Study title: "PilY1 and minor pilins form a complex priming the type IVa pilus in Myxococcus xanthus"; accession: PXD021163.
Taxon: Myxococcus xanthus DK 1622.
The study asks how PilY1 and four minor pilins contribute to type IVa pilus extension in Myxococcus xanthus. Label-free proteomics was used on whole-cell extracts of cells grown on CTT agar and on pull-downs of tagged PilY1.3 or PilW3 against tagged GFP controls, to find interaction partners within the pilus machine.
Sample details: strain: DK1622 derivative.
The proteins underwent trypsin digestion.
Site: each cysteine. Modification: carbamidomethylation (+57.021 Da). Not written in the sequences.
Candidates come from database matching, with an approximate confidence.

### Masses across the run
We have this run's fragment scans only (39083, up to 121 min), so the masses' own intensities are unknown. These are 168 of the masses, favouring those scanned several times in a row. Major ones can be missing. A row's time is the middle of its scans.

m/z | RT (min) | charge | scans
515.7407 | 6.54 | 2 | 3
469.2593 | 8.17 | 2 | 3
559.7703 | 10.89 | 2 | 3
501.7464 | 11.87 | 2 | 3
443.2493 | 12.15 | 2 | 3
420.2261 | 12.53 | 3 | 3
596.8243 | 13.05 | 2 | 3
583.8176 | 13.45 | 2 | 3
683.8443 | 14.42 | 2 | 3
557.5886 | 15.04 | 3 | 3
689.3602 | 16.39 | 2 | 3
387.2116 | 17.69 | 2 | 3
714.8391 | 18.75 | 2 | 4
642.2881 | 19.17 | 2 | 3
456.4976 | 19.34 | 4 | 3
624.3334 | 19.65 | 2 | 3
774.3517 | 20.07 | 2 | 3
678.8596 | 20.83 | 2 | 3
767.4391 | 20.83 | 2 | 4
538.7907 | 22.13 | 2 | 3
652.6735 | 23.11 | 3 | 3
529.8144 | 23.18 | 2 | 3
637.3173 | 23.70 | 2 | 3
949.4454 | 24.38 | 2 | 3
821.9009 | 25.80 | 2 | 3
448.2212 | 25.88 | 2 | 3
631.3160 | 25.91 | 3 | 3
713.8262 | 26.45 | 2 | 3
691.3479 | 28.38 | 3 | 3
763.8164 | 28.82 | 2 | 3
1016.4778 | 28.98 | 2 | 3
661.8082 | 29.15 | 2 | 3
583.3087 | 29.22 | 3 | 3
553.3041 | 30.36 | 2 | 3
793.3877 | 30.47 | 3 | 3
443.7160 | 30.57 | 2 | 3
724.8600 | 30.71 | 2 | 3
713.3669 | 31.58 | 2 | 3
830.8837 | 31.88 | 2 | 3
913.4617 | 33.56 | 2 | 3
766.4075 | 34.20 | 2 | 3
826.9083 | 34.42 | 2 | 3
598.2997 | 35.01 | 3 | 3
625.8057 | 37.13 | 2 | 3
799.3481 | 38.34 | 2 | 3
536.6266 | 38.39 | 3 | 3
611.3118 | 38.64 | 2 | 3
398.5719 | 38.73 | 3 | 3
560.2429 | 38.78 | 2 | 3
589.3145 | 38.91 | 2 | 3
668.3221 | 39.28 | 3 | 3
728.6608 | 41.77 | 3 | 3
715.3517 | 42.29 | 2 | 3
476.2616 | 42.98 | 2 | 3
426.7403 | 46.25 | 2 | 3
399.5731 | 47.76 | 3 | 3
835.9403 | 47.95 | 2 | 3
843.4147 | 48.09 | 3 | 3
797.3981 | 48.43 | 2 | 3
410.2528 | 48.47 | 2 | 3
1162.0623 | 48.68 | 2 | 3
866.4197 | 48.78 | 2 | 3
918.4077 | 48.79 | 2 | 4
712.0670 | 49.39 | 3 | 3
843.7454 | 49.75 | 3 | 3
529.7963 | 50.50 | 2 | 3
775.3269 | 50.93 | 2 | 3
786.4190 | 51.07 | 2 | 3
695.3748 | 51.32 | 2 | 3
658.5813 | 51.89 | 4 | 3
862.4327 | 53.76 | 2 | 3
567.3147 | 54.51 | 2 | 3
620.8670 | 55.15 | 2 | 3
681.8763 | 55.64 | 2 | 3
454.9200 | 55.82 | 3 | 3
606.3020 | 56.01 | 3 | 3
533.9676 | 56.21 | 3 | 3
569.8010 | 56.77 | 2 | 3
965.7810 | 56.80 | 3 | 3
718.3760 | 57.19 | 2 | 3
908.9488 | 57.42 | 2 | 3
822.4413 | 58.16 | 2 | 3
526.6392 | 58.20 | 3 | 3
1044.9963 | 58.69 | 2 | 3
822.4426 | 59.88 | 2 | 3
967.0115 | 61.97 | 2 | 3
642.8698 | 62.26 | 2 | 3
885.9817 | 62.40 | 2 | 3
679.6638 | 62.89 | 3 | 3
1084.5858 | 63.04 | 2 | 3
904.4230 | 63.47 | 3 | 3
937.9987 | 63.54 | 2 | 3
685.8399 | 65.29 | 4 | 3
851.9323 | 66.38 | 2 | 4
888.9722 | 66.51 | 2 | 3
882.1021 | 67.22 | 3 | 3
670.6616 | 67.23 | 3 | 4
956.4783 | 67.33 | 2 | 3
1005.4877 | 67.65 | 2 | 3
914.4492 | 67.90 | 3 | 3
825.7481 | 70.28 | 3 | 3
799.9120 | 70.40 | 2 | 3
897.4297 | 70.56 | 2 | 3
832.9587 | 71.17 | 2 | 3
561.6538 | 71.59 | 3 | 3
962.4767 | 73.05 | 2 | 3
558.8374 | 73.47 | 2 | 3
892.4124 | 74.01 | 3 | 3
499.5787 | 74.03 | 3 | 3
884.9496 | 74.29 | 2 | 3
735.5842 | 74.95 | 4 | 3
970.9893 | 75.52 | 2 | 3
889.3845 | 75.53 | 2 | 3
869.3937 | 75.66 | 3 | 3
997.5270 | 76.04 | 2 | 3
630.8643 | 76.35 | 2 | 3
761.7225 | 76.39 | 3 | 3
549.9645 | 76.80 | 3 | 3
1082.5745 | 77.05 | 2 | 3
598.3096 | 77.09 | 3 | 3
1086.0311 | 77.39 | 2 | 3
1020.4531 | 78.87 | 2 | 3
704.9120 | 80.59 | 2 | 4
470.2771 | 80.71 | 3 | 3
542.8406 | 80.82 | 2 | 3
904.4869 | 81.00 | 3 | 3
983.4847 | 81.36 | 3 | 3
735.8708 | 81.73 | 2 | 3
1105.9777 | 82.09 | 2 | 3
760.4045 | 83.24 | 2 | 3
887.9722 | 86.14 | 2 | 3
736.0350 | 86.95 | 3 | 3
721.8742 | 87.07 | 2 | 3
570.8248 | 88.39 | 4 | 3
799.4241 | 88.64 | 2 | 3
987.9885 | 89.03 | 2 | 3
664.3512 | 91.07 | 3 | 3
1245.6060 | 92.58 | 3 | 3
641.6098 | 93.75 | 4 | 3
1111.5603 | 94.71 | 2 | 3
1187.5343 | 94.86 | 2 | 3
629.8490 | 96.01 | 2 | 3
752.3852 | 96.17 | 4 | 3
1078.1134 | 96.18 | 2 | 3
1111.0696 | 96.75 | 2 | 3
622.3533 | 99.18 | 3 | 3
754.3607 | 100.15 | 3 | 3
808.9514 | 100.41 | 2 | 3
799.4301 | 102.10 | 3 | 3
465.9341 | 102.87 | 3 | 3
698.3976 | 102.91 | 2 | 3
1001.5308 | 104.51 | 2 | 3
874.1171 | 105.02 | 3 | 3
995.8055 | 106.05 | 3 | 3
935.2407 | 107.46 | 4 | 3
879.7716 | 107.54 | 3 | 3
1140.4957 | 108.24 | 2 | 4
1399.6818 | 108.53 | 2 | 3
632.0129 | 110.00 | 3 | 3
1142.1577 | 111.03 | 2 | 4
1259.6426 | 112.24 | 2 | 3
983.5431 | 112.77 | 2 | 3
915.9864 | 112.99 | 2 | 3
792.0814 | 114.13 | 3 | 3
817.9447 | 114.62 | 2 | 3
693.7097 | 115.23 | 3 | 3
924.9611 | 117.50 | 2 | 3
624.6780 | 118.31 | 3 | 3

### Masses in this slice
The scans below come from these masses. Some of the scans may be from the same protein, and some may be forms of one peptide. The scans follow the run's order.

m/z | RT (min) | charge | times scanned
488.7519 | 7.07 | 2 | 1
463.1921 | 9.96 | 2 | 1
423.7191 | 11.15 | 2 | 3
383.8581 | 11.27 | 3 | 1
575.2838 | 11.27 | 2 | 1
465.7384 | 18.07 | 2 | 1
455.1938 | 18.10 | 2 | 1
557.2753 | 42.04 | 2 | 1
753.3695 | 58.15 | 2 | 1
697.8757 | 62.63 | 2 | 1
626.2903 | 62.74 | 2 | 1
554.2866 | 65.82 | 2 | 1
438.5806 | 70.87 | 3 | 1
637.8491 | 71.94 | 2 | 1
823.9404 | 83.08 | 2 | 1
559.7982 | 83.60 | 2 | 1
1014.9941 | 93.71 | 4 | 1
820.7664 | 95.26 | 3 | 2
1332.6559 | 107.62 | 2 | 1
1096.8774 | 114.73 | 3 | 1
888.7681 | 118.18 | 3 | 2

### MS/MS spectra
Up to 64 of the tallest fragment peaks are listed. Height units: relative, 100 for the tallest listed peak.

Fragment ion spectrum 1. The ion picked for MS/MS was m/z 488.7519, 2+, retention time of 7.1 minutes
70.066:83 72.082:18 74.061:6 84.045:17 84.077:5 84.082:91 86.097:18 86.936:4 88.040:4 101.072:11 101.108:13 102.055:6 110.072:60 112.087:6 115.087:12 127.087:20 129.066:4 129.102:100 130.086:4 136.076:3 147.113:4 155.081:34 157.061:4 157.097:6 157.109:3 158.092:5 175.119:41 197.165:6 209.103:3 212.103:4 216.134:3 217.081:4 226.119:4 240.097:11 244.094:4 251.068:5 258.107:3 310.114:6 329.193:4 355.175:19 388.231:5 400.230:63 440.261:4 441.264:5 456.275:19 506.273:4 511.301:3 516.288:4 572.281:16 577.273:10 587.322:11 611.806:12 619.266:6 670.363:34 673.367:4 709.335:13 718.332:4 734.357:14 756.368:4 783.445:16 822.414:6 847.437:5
Labelled peaks: 175.119 [y_1 +R], 400.230 [y_3 +PQ], 572.281 [y_5 +GD], 709.335 [y_6 +H], 355.175 [y_6++], 822.414 [y_7 +L], 155.081 [b_2 +GP], 577.273 [b_6], 157.109 [y_1-H2O], 158.092 [y_1-NH3], 127.087 [a_2], 226.119 [int(PQ)], 310.114 [int(HGD)], 70.066 [P immonium], 84.045 [Q-NH3 immonium], 86.097 [L/I immonium], 88.040 [D immonium], 101.072 [Q immonium], 110.072 [H immonium], 112.087 [R-NH3 immonium]
Ranked matches:
1. GPLHGDPQR, probability 0.99
Protein: Cysteine--tRNA ligase (cysS, Q1D924)

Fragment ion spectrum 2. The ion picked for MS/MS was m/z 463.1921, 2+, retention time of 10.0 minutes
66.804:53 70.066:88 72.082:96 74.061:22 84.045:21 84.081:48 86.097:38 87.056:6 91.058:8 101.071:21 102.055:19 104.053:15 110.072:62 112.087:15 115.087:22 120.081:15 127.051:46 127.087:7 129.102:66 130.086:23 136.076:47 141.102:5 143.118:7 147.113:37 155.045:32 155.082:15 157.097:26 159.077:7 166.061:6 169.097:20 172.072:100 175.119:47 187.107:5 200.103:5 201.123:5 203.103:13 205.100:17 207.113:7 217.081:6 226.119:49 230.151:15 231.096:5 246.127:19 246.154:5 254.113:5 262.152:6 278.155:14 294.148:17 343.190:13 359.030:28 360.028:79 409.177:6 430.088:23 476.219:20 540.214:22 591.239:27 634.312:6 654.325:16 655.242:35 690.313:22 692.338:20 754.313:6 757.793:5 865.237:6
Labelled peaks: 147.113 [y_1 +K], 294.148 [y_2 +M(+15.99)], 409.177 [y_3 +D], 540.214 [y_4 +M], 655.242 [y_5 +D], 754.313 [y_6 +V], 172.072 [b_2 +GN], 129.102 [y_1-H2O], 130.086 [y_1-NH3], 230.151 [y_2-CH4SO], 476.219 [y_4-CH4SO], 690.313 [y_6-CH4SO], 155.045 [b_2-NH3], 254.113 [b_3-NH3], 72.082 [V immonium], 84.081 [K-NH3 immonium], 87.056 [N immonium], 104.053 [M immonium]
Ranked matches:
1. GNVDMDM(+15.99)K, probability 0.90
2. GNVDM(+15.99)DMK, probability 0.05
Protein: Bactofilin BacO (bacO, Q1D3H1)

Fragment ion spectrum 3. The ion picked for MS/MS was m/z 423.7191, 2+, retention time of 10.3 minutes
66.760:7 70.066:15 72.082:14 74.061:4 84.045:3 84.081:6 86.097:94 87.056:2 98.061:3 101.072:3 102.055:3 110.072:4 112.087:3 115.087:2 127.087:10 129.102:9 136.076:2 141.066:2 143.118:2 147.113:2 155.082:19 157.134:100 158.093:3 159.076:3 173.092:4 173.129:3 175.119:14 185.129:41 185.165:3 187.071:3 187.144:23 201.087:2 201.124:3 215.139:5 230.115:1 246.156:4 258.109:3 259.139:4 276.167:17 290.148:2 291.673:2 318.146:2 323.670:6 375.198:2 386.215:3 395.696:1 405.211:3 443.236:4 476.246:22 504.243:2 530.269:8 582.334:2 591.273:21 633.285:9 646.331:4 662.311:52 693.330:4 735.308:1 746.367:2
Labelled peaks: 175.119 [y_1 +R], 276.167 [y_2 +T], 405.211 [y_3 +E], 476.246 [y_4 +A], 591.273 [y_5 +D], 662.311 [y_6 +A], 185.129 [b_2 +AL], 158.093 [y_1-NH3], 259.139 [y_2-NH3], 230.115 [y_4-NH3++], 157.134 [a_2], 159.076 [int(AD-CO)], 173.092 [int(AE-CO)], 187.071 [int(AD)], 201.087 [int(AE)], 258.109 [int(ADA)], 74.061 [T immonium], 84.045 [E-H2O immonium], 86.097 [L/I immonium], 102.055 [E immonium], 112.087 [R-NH3 immonium]
Ranked matches:
1. ALADAETR, probability 0.99
Protein: Cysteine--tRNA ligase (cysS, Q1D924)
Probable second peptide in the scan: TLEEEAR, charge 2, m/z 424.21; its peaks: 215.139 [b_2], 246.156 [y_2], 375.198 [y_3], 504.243 [y_4], 633.285 [y_5], 746.367 [y_6]

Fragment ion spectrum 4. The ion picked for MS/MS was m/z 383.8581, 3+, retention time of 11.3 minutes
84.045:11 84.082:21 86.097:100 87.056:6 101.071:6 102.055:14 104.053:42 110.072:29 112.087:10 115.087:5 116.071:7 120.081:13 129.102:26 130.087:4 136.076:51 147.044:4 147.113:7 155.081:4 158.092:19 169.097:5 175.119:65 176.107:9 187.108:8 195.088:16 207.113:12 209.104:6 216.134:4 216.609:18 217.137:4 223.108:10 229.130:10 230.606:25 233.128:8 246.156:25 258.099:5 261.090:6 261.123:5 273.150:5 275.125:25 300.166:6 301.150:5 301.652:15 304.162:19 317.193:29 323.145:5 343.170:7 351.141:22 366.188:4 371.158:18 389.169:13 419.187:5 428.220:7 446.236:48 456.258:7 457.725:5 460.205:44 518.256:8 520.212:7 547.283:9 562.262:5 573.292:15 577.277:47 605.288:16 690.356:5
Labelled peaks: 175.119 [y_1 +R], 246.156 [y_2 +A], 317.193 [y_3 +A], 446.236 [y_4 +E], 577.277 [y_5 +M], 690.356 [y_6 +L], 275.125 [b_2 +HH], 389.169 [b_3 +N], 195.088 [b_3++], 460.205 [b_4 +A], 230.606 [b_4++], 573.292 [b_5 +L], 158.092 [y_1-NH3], 229.130 [y_2-NH3], 300.166 [y_3-NH3], 371.158 [b_3-H2O], 261.090 [int(ME)], 323.145 [int(HNA)], 84.045 [E-H2O immonium], 86.097 [L/I immonium], 87.056 [N immonium], 102.055 [E immonium], 104.053 [M immonium], 110.072 [H immonium], 112.087 [R-NH3 immonium]
Ranked matches:
1. HHNALMEAAR, probability 0.99
Protein: Ser/Thr protein phosphatase family protein (MXAN_4779, Q1D332)

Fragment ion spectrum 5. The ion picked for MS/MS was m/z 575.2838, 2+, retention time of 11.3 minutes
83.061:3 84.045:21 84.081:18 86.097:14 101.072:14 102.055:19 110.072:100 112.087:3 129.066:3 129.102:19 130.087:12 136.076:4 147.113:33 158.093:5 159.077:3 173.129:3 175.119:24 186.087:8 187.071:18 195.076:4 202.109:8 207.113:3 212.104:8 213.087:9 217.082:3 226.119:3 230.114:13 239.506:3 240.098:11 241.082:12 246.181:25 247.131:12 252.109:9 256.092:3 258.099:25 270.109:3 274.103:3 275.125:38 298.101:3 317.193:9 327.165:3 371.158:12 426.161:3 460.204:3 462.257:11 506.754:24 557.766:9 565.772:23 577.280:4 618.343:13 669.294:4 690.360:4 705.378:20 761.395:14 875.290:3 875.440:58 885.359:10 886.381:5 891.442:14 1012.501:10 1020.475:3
The same neutral mass as scan 4, at another charge and at about the same time. Recurring here: scan 4's b_2, b_4, y_1, y_3, y_5 and y_6.
Labelled peaks: 175.119 [y_1 +R], 317.193 [y_3 +AA], 577.280 [y_5 +ME], 690.360 [y_6 +L], 761.395 [y_7 +A], 875.440 [y_8 +N], 1012.501 [y_9 +H], 506.754 [y_9++], 275.125 [b_2 +HH], 460.204 [b_4 +NA], 158.093 [y_1-NH3], 371.158 [b_3-H2O], 247.131 [a_2], 186.087 [int(NA)], 252.109 [int(HN)], 84.045 [E-H2O immonium], 86.097 [L/I immonium], 102.055 [E immonium], 110.072 [H immonium], 112.087 [R-NH3 immonium]
Ranked matches:
1. HHNALMEAAR, probability 0.99
Protein: Ser/Thr protein phosphatase family protein (MXAN_4779, Q1D332)

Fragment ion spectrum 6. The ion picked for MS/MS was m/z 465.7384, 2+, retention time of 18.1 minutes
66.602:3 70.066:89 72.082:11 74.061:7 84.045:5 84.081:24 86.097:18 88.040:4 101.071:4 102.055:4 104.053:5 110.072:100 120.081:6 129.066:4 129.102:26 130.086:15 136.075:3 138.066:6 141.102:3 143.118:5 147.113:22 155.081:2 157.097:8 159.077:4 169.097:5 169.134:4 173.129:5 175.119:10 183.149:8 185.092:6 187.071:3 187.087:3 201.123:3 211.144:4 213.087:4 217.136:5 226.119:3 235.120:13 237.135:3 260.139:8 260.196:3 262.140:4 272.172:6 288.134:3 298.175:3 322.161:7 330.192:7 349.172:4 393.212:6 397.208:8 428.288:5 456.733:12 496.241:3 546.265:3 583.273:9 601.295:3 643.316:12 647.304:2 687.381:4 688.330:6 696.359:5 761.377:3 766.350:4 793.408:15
Labelled peaks: 147.113 [y_1 +K], 262.140 [y_2 +D], 349.172 [y_3 +S], 496.241 [y_4 +F], 583.273 [y_5 +S], 696.359 [y_6 +L], 793.408 [y_7 +P], 397.208 [y_7++], 235.120 [b_2 +HP], 129.102 [y_1-H2O], 130.086 [y_1-NH3], 330.192 [b_3-H2O], 766.350 [b_7-H2O], 456.733 [p-H2O++], 173.129 [int(LS-CO)], 183.149 [int(PL-CO)], 201.123 [int(LS)], 211.144 [int(PL)], 298.175 [int(PLS)], 647.304 [int(PLSFSD)], 70.066 [P immonium], 84.081 [K-NH3 immonium], 86.097 [L/I immonium], 88.040 [D immonium], 110.072 [H immonium], 120.081 [F immonium]
Ranked matches:
1. HPLSFSDK, probability 0.99
Protein: Cysteine--tRNA ligase (cysS, Q1D924)

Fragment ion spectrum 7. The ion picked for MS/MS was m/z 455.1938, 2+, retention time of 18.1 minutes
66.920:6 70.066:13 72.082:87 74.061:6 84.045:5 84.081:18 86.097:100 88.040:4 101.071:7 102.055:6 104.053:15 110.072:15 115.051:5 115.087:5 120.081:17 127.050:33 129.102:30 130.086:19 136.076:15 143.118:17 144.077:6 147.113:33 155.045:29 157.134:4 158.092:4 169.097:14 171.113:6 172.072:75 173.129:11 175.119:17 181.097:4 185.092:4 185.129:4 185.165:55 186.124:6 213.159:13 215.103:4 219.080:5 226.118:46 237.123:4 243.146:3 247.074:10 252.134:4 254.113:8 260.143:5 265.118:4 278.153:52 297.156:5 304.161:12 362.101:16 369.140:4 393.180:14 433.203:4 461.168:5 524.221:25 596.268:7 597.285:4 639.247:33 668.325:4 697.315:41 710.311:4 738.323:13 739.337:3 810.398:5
Relative to scan 2, the neutral mass is about 16.00 Da lighter. Shared peaks include that scan's b_2 and y_1. Shifted by that mass: that scan's y_2 to 278.153, y_3 to 393.180, y_4 to 524.221, y_5 to 639.247.
Labelled peaks: 147.113 [y_1 +K], 278.153 [y_2 +M], 393.180 [y_3 +D], 524.221 [y_4 +M], 639.247 [y_5 +D], 172.072 [b_2 +GN], 129.102 [y_1-H2O], 130.086 [y_1-NH3], 260.143 [y_2-H2O], 155.045 [b_2-NH3], 254.113 [b_3-NH3], 369.140 [b_4-NH3], 144.077 [a_2], 243.146 [a_3], 362.101 [int(DMD)], 461.168 [int(VDMD)], 72.082 [V immonium], 84.081 [K-NH3 immonium], 88.040 [D immonium], 104.053 [M immonium]
Ranked matches:
1. GNVDMDMK, probability 0.99
Protein: Bactofilin BacO (bacO, Q1D3H1)
Probable second peptide in the scan: VITYEER, charge 2, m/z 455.24; its peaks: 175.119 [y_1], 213.159 [b_2], 304.161 [y_2], 433.203 [y_3], 596.268 [y_4], 697.315 [y_5], 810.398 [y_6]

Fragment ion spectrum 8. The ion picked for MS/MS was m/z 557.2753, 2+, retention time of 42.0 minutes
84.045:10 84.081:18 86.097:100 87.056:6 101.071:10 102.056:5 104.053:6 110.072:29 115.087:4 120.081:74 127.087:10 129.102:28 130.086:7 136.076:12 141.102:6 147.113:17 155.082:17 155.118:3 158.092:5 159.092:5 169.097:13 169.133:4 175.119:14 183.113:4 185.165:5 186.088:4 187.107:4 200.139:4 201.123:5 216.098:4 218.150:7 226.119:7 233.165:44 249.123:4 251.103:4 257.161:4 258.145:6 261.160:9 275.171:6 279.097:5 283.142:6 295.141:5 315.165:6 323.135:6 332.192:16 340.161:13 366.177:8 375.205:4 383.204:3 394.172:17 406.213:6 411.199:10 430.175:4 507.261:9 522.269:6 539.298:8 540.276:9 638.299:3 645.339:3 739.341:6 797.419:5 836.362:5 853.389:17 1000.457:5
Labelled peaks: 147.113 [y_1 +K], 275.171 [y_2 +Q], 406.213 [y_3 +M], 507.261 [y_4 +T], 638.299 [y_5 +M], 739.341 [y_6 +T], 853.389 [y_7 +N], 1000.457 [y_8 +F], 261.160 [b_2 +LF], 375.205 [b_3 +N], 129.102 [y_1-H2O], 130.086 [y_1-NH3], 257.161 [y_2-H2O], 258.145 [y_2-NH3], 836.362 [y_7-NH3], 233.165 [a_2], 216.098 [int(NT)], 84.045 [Q-NH3 immonium], 84.081 [K-NH3 immonium], 86.097 [L/I immonium], 87.056 [N immonium], 101.071 [Q immonium], 104.053 [M immonium], 120.081 [F immonium]
Ranked matches:
1. LFNTMTMQK, probability 0.99
Protein: Cysteine--tRNA ligase (cysS, Q1D924)

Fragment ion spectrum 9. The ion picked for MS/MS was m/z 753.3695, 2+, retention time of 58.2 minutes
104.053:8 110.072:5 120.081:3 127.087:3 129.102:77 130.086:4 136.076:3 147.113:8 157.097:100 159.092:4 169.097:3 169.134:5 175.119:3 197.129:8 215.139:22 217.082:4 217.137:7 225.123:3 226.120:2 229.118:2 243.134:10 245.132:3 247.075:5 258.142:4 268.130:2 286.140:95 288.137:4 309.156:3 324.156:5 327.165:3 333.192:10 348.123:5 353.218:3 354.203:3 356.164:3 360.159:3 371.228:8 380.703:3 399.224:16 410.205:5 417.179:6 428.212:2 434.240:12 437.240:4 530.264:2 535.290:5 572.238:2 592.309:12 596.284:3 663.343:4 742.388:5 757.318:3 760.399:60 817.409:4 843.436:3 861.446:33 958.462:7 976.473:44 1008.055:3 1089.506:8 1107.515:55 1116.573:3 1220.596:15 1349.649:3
Labelled peaks: 147.113 [y_1 +K], 333.192 [y_2 +W], 434.240 [y_3 +T], 535.290 [y_4 +T], 592.309 [y_5 +G], 663.343 [y_6 +A], 760.399 [y_7 +P], 380.703 [y_7++], 861.446 [y_8 +T], 976.473 [y_9 +D], 1107.515 [y_10 +M], 1220.596 [y_11 +I], 1349.649 [y_12 +E], 157.097 [b_2 +GV], 286.140 [b_3 +E], 399.224 [b_4 +I], 530.264 [b_5 +M], 130.086 [y_1-NH3], 742.388 [y_7-H2O], 843.436 [y_8-H2O], 958.462 [y_9-H2O], 1089.506 [y_10-H2O], 268.130 [b_3-H2O], 129.102 [a_2], 258.142 [a_3], 371.228 [a_4], 169.097 [int(PA)], 215.139 [int(EI-CO)], 217.082 [int(DT)], 217.137 [int(IM-CO)], 225.123 [int(EI-H2O)], 226.120 [int(PAG)], 229.118 [int(VE)], 243.134 [int(EI)], 245.132 [int(IM)], 247.075 [int(MD)], 288.137 [int(TW)], 327.165 [int(TPAG)], 348.123 [int(MDT)], 360.159 [int(IMD)], 428.212 [int(PAGTT)], 104.053 [M immonium], 159.092 [W immonium]
Ranked matches:
1. GVEIMDTPAGTTWK, probability 0.99
Protein: Cysteine--tRNA ligase (cysS, Q1D924)

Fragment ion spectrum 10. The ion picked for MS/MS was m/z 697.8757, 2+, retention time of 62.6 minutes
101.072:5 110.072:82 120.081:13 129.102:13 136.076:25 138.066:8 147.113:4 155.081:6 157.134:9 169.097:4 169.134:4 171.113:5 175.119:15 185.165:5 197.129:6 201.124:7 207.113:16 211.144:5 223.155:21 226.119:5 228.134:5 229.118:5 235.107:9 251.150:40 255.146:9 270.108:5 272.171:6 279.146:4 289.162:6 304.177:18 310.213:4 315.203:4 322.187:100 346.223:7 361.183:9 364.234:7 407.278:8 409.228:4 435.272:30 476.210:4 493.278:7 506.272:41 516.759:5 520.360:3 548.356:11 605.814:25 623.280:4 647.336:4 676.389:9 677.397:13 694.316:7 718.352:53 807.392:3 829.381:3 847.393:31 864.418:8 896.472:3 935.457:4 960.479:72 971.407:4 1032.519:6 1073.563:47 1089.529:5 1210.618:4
Labelled peaks: 175.119 [y_1 +R], 272.171 [y_2 +P], 506.272 [y_4 +FS], 718.352 [y_6 +PD], 847.393 [y_7 +E], 960.479 [y_8 +L], 1073.563 [y_9 +L], 1210.618 [y_10 +H], 605.814 [y_10++], 322.187 [b_3 +ALH], 435.272 [b_4 +L], 548.356 [b_5 +L], 677.397 [b_6 +E], 255.146 [y_2-NH3], 829.381 [y_7-H2O], 304.177 [b_3-H2O], 157.134 [a_2], 407.278 [a_4], 520.360 [a_5], 207.113 [int(FS-CO)], 223.155 [int(LH-CO)], 235.107 [int(FS)], 251.150 [int(LH)], 364.234 [int(LHL)], 493.278 [int(HLLE)], 110.072 [H immonium], 120.081 [F immonium]
Ranked matches:
1. ALHLLEPDFSPR, probability 0.99
Protein: Cysteine--tRNA ligase (cysS, Q1D924)
Probable second peptide in the scan: LGGVASGAVQAGLDGYPGLPHR, charge 3, m/z 698.04; its peaks: 171.113 [b_2], 228.134 [b_3], 409.228 [y_3], 676.389 [y_6], 896.472 [y_8]

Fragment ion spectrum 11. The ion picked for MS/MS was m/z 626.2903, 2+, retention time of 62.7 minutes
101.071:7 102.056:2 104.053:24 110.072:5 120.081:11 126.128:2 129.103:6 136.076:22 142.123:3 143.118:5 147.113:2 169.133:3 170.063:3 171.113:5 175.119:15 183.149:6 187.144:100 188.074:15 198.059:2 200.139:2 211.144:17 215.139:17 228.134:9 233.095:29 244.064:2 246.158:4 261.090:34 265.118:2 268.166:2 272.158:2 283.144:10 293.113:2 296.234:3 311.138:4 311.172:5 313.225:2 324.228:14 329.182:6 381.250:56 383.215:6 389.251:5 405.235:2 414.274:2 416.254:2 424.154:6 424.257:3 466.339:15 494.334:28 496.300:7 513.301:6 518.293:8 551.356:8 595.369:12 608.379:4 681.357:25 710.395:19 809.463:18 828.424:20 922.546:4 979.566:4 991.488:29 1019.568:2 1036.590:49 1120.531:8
Labelled peaks: 175.119 [y_1 +R], 389.251 [y_3 +TL], 518.293 [y_4 +E], 681.357 [y_5 +Y], 828.424 [y_6 +F], 991.488 [y_7 +Y], 1120.531 [y_8 +E], 261.090 [b_2 +ME], 424.154 [b_3 +Y], 233.095 [a_2], 102.056 [E immonium], 104.053 [M immonium], 120.081 [F immonium], 136.076 [Y immonium]
Ranked matches:
1. MEYFYETLR, probability 0.99
Protein: Cysteine--tRNA ligase (cysS, Q1D924)
Probable second peptide in the scan: TIGGLVDVLHAR, charge 2, m/z 625.87; its peaks: 215.139 [b_2], 246.158 [y_2], 272.158 [b_3], 329.182 [b_4], 383.215 [y_3], 496.300 [y_4], 595.369 [y_5], 710.395 [y_6], 809.463 [y_7], 922.546 [y_8], 979.566 [y_9], 1036.590 [y_10]

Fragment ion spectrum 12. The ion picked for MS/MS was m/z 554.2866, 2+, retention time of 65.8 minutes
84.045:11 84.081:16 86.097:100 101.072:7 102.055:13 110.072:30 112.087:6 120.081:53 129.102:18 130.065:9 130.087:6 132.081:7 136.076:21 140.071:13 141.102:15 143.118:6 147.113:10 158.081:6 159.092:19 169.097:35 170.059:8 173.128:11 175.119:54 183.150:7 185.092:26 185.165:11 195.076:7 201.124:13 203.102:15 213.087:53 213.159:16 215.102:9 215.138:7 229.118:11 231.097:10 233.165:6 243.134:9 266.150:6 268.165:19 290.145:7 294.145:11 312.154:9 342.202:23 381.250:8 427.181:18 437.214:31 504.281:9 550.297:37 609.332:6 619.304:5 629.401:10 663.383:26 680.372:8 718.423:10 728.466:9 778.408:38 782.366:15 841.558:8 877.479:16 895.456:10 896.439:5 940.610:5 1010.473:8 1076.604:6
Labelled peaks: 175.119 [y_1 +R], 290.145 [y_2 +D], 437.214 [y_3 +F], 550.297 [y_4 +L], 663.383 [y_5 +L], 778.408 [y_6 +D], 877.479 [y_7 +V], 231.097 [b_2 +ET], 213.087 [b_2-H2O], 312.154 [b_3-H2O], 427.181 [b_4-H2O], 102.055 [a_1], 203.102 [a_2], 173.128 [int(TV-CO)], 201.124 [int(TV)], 215.102 [int(VD)], 229.118 [int(DL)], 342.202 [int(DLL)], 84.045 [E-H2O immonium], 86.097 [L/I immonium], 112.087 [R-NH3 immonium], 120.081 [F immonium]
Ranked matches:
1. ETVDLLFDR, probability 0.99
Protein: Ser/Thr protein phosphatase family protein (MXAN_4779, Q1D332)

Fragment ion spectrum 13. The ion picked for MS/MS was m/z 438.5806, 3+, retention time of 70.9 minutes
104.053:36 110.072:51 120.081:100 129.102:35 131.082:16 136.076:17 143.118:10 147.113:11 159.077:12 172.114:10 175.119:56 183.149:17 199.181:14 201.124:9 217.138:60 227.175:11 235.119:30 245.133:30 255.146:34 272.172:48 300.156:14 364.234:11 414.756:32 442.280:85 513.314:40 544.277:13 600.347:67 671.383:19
Labelled peaks: 175.119 [y_1 +R], 272.172 [y_2 +P], 442.280 [y_4 +GI], 513.314 [y_5 +A], 600.347 [y_6 +S], 671.383 [y_7 +A], 245.133 [b_2 +ML], 544.277 [b_5 +IAD], 255.146 [y_2-NH3], 217.138 [a_2], 131.082 [int(AS-CO)], 159.077 [int(AS)], 199.181 [int(LI-CO)], 227.175 [int(LI)], 300.156 [int(IAD)], 104.053 [M immonium]
Ranked matches:
1. MLIADVASAGIPR, probability 0.99
Protein: Ser/Thr protein phosphatase family protein (MXAN_4779, Q1D332)

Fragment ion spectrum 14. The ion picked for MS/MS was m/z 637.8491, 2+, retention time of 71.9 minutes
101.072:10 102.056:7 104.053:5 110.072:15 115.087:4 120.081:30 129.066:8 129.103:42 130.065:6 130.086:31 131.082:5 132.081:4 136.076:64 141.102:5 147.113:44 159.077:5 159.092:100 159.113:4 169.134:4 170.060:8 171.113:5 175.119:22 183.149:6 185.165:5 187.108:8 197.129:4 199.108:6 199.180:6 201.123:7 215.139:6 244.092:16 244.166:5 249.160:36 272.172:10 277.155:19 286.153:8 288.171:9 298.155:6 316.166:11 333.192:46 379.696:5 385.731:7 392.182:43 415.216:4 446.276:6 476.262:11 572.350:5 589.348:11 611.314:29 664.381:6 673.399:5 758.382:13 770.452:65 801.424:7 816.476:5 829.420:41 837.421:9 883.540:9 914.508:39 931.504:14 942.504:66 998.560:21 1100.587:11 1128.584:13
Labelled peaks: 147.113 [y_1 +K], 333.192 [y_2 +W], 446.276 [y_3 +L], 664.381 [y_5 +FA], 286.153 [b_2 +RE], 611.314 [b_5 +PLD], 758.382 [b_6 +F], 379.696 [b_6++], 829.420 [b_7 +A], 415.216 [b_7++], 942.504 [b_8 +L], 1128.584 [b_9 +W], 129.103 [y_1-H2O], 130.086 [y_1-NH3], 316.166 [y_2-NH3], 1100.587 [y_9-H2O], 801.424 [a_7], 914.508 [a_8], 102.056 [E immonium], 120.081 [F immonium], 159.092 [W immonium]
Ranked matches:
1. REPLDFALWK, probability 0.99
Protein: Cysteine--tRNA ligase (cysS, Q1D924)

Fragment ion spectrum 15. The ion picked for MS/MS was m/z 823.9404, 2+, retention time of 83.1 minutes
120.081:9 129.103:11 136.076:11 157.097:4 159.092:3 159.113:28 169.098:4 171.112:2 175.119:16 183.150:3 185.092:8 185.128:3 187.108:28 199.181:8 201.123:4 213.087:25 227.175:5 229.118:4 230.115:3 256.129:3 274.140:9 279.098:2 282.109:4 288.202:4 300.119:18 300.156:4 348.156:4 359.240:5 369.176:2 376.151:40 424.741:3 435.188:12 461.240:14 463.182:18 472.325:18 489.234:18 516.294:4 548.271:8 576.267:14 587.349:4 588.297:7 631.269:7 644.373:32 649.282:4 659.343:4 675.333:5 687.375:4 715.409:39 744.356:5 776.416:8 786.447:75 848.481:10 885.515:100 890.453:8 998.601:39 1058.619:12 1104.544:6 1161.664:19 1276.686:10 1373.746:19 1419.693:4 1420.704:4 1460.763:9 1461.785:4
Labelled peaks: 175.119 [y_1 +R], 288.202 [y_2 +L], 359.240 [y_3 +A], 472.325 [y_4 +L], 587.349 [y_5 +D], 644.373 [y_6 +G], 715.409 [y_7 +A], 786.447 [y_8 +A], 885.515 [y_9 +V], 998.601 [y_10 +I], 1161.664 [y_11 +Y], 1276.686 [y_12 +D], 1373.746 [y_13 +P], 687.375 [y_13++], 1460.763 [y_14 +S], 187.108 [b_2 +SV], 274.140 [b_3 +S], 649.282 [b_6 +PDY], 169.098 [b_2-H2O], 256.129 [b_3-H2O], 631.269 [b_6-H2O], 744.356 [b_7-H2O], 159.113 [a_2], 157.097 [int(SP-CO)], 171.112 [int(VA)], 185.092 [int(SP)], 185.128 [int(LA)], 201.123 [int(DL-CO)], 213.087 [int(PD)], 229.118 [int(DL)], 279.098 [int(DY)], 282.109 [int(SPD-H2O)], 300.119 [int(SPD)], 300.156 [int(DLA)], 376.151 [int(PDY)], 463.182 [int(SPDY)], 489.234 [int(PDYI)], 659.343 [int(PDYIVA)], 136.076 [Y immonium]
Ranked matches:
1. SVSPDYIVAAGDLALR, probability 0.99
Protein: Ser/Thr protein phosphatase family protein (MXAN_4779, Q1D332)

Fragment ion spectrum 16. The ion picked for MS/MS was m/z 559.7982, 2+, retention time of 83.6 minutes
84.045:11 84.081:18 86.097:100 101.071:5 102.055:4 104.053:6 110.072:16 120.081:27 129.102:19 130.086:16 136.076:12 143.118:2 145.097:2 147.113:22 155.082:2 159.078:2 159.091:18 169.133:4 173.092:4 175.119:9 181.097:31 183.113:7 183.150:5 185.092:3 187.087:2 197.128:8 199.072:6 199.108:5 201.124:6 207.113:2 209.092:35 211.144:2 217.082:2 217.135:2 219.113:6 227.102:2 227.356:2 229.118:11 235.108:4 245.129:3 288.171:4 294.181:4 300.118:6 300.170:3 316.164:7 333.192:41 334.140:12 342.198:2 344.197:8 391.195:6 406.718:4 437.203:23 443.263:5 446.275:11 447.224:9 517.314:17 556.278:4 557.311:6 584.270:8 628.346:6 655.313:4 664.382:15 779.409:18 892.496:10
Against scan 14, the neutral mass is about 156.10 Da lighter. Shared peaks include that scan's y_1, y_2, y_3 and y_5.
Labelled peaks: 147.113 [y_1 +K], 333.192 [y_2 +W], 446.275 [y_3 +L], 517.314 [y_4 +A], 664.382 [y_5 +F], 779.409 [y_6 +D], 892.496 [y_7 +L], 227.102 [b_2 +EP], 129.102 [y_1-H2O], 130.086 [y_1-NH3], 316.164 [y_2-NH3], 209.092 [b_2-H2O], 437.203 [b_4-H2O], 584.270 [b_5-H2O], 655.313 [b_6-H2O], 102.055 [a_1], 199.108 [a_2], 183.150 [int(PL-CO)], 201.124 [int(LD-CO)], 211.144 [int(PL)], 219.113 [int(FA)], 229.118 [int(LD)], 300.170 [int(LW)], 334.140 [int(DFA)], 447.224 [int(LDFA)], 84.045 [E-H2O immonium], 84.081 [K-NH3 immonium], 86.097 [L/I immonium], 120.081 [F immonium], 159.091 [W immonium]
Ranked matches:
1. EPLDFALWK, probability 0.99
Protein: Cysteine--tRNA ligase (cysS, Q1D924)

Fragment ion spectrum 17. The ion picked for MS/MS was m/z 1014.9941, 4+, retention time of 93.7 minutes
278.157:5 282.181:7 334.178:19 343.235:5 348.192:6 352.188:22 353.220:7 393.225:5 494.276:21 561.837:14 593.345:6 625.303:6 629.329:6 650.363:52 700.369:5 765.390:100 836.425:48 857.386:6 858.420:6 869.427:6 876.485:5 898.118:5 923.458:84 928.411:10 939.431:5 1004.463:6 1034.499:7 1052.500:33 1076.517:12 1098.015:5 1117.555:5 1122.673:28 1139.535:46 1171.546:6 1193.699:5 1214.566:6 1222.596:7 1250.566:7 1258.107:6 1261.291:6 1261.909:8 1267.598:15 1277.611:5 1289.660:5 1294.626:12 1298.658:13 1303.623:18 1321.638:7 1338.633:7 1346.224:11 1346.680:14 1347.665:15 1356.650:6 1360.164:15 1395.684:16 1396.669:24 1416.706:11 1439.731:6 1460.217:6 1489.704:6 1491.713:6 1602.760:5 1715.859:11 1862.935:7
Labelled peaks: 393.225 [y_3 +FAR], 494.276 [y_4 +T], 593.345 [y_5 +V], 650.363 [y_6 +G], 765.390 [y_7 +N(+0.98)], 836.425 [y_8 +A], 923.458 [y_9 +S], 1052.500 [y_10 +E], 1139.535 [y_11 +S], 1267.598 [y_12 +Q], 1338.633 [y_13 +A], 1098.015 [y_20++], 1171.546 [y_21++ +F], 334.178 [b_3 +YLG], 939.431 [b_8], 1076.517 [b_9 +H], 1489.704 [b_14], 1602.760 [b_15 +L], 1715.859 [b_16 +I], 858.420 [b_16++], 1862.935 [b_17 +F], 1117.555 [b_20++ +PHH], 1303.623 [b_23++ +ENE], 869.427 [b_23+++], 1360.164 [b_24++ +I], 1395.684 [b_25++ +A], 1034.499 [y_10-H2O], 1250.566 [y_12-NH3], 625.303 [y_12-H2O++], 1356.650 [b_13-H2O], 1294.626 [b_23-H2O++], 348.192 [int(VTF)]
Ranked matches:
1. YLGETFDIHGGALDLIFPHHENEIAQSESAN(+0.98)GVTFAR, probability 0.99
Protein: Cysteine--tRNA ligase (cysS, Q1D924)

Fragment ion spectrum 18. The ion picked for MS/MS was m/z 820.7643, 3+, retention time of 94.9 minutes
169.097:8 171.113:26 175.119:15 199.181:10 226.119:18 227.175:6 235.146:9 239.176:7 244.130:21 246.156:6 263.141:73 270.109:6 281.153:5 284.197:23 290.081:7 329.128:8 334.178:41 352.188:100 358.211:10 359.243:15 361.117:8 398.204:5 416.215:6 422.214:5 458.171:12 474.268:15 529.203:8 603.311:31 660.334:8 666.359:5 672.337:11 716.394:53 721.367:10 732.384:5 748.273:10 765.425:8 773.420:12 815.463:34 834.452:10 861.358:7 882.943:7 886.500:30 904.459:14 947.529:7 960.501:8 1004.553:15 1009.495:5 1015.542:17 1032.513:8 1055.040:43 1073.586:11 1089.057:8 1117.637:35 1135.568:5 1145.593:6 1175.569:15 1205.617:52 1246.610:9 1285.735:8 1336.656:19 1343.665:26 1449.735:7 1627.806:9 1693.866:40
Labelled peaks: 175.119 [y_1 +R], 246.156 [y_2 +A], 359.243 [y_3 +I], 474.268 [y_4 +D], 603.311 [y_5 +E], 716.394 [y_6 +L], 815.463 [y_7 +V], 886.500 [y_8 +A], 1015.542 [y_9 +E], 1175.569 [y_10 +C], 1246.610 [y_11 +A], 1343.665 [y_12 +P], 672.337 [y_12++], 1627.806 [y_15 +GNL], 882.943 [y_16++ +H], 1032.513 [y_19++ +ADI], 1089.057 [y_20++ +L], 1145.593 [y_21++ +I], 171.113 [b_2 +VA], 284.197 [b_3 +I], 1004.553 [b_10], 1117.637 [b_11 +L], 1285.735 [b_13 +PA], 329.128 [int(PAC)], 361.117 [int(ACE)], 422.214 [int(IHGN)], 458.171 [int(PACE)]
Ranked matches:
1. VAILADIHGNLPACEAVLEDIAR, probability 0.90
Protein: Ser/Thr protein phosphatase family protein (MXAN_4779, Q1D332)

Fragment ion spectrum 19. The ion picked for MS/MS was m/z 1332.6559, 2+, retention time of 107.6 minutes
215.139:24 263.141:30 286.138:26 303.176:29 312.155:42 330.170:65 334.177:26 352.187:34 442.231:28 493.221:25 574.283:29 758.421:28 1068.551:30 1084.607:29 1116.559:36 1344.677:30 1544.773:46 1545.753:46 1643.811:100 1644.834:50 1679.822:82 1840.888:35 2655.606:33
Labelled peaks: 303.176 [y_3 +AGR], 758.421 [y_7], 1116.559 [y_10 +ETQ], 1344.677 [y_12 +DI], 1544.773 [y_14 +EA], 1643.811 [y_15 +V], 330.170 [b_3 +ESL], 493.221 [b_4 +Y], 312.155 [b_3-H2O], 574.283 [b_5-H2O], 263.141 [int(YV)], 286.138 [int(VEG)]
Ranked matches:
1. ESLYVEGSGVVEADIETQNVEIAGR, probability 0.90
Protein: Bactofilin BacO (bacO, Q1D3H1)

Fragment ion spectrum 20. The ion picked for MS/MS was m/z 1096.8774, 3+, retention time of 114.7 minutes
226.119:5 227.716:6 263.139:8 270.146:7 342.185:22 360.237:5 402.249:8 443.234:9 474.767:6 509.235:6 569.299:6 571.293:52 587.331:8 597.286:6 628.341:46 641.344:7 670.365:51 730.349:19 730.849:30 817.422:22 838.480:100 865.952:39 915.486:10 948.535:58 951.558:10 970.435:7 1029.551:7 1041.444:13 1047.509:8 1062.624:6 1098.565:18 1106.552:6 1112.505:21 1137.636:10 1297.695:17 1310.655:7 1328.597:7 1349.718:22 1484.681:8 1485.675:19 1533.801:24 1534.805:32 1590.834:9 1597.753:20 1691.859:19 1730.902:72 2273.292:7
Labelled peaks: 402.249 [y_4], 628.341 [y_6 +PE], 838.480 [y_8 +PL], 951.558 [y_9 +L], 1137.636 [y_10 +W], 1349.718 [y_12 +PD], 1533.801 [y_14 +PS], 1590.834 [y_15 +G], 1691.859 [y_16 +T], 970.435 [b_9], 1112.505 [b_11 +AA], 1328.597 [b_13 +SE], 1484.681 [b_15 +GV], 1597.753 [b_16 +I], 1534.805 [y_14 isotope]
Ranked matches:
1. HDGTLDSLMAASEGVITGPSPDWLPLPEGGLR, probability 0.90
Protein: Uncharacterized protein (MXAN_6768, Q1CXI7)

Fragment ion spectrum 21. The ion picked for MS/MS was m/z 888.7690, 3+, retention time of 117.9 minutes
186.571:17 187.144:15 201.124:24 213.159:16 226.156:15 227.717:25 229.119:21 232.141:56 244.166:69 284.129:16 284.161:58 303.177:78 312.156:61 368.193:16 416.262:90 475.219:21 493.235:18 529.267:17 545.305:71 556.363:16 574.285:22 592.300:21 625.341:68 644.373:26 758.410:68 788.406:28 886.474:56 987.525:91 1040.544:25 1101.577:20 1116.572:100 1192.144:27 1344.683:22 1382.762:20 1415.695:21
The same neutral mass as scan 19, at another charge, but 10 min later. Shared peaks include that scan's y_3, y_7, y_10 and y_12.
Labelled peaks: 232.141 [y_2 +GR], 303.177 [y_3 +A], 416.262 [y_4 +I], 545.305 [y_5 +E], 644.373 [y_6 +V], 758.410 [y_7 +N], 886.474 [y_8 +Q], 987.525 [y_9 +T], 1116.572 [y_10 +E], 1344.683 [y_12 +DI], 1415.695 [y_13 +A], 493.235 [b_4], 592.300 [b_5 +V], 312.156 [b_3-H2O], 475.219 [b_4-H2O], 574.285 [b_5-H2O], 201.124 [int(SL)], 229.119 [int(VE)]
Ranked matches:
1. ESLYVEGSGVVEADIETQNVEIAGR, probability 0.99
Protein: Bactofilin BacO (bacO, Q1D3H1)

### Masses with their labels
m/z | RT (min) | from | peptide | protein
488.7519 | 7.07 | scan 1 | GPLHGDPQR | cysS
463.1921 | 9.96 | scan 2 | GNVDMDM(+15.99)K (site uncertain) | bacO
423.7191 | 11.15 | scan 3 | ALADAETR | cysS
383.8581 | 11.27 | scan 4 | HHNALMEAAR | Ser/Thr protein phosphatase family protein (Q1D332)
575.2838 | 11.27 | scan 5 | HHNALMEAAR | Ser/Thr protein phosphatase family protein (Q1D332)
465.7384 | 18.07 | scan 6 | HPLSFSDK | cysS
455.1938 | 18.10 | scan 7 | GNVDMDMK | bacO
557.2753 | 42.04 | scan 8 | LFNTMTMQK | cysS
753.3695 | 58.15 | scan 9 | GVEIMDTPAGTTWK | cysS
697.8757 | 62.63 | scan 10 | ALHLLEPDFSPR | cysS
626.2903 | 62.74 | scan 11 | MEYFYETLR | cysS
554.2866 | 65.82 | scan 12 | ETVDLLFDR | Ser/Thr protein phosphatase family protein (Q1D332)
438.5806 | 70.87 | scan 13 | MLIADVASAGIPR | Ser/Thr protein phosphatase family protein (Q1D332)
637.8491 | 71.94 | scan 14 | REPLDFALWK | cysS
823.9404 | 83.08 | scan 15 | SVSPDYIVAAGDLALR | Ser/Thr protein phosphatase family protein (Q1D332)
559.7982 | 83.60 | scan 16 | EPLDFALWK | cysS
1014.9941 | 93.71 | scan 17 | YLGETFDIHGGALDLIFPHHENEIAQSESAN(+0.98)GVTFAR | cysS
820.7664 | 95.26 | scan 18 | VAILADIHGNLPACEAVLEDIAR | Ser/Thr protein phosphatase family protein (Q1D332)
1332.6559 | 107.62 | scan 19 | ESLYVEGSGVVEADIETQNVEIAGR | bacO
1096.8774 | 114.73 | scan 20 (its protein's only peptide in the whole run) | HDGTLDSLMAASEGVITGPSPDWLPLPEGGLR | Uncharacterized protein (Q1CXI7) (rests on one peptide)
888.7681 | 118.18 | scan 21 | ESLYVEGSGVVEADIETQNVEIAGR | bacO

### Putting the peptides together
- Scans 1, 3, 6, 8, 9, 10, 11, 14, 16 and 17: 10 peptides of Cysteine--tRNA ligase (cysS, Q1D924). These scans cover residues 23-31, 121-132, 194-203, 234-270, 318-342, 356-364 and 485-498 of its 504 residues.
- Scans 2, 7, 19 and 21: 2 peptides of Bactofilin BacO (bacO, Q1D3H1). These scans cover residues 55-79 and 117-124 of its 126 residues.
- Scans 4, 5, 12, 13, 15 and 18: 5 peptides of Ser/Thr protein phosphatase family protein (MXAN_4779, Q1D332). These scans cover residues 5-43, 49-57, 173-185 and 243-252 of its 316 residues.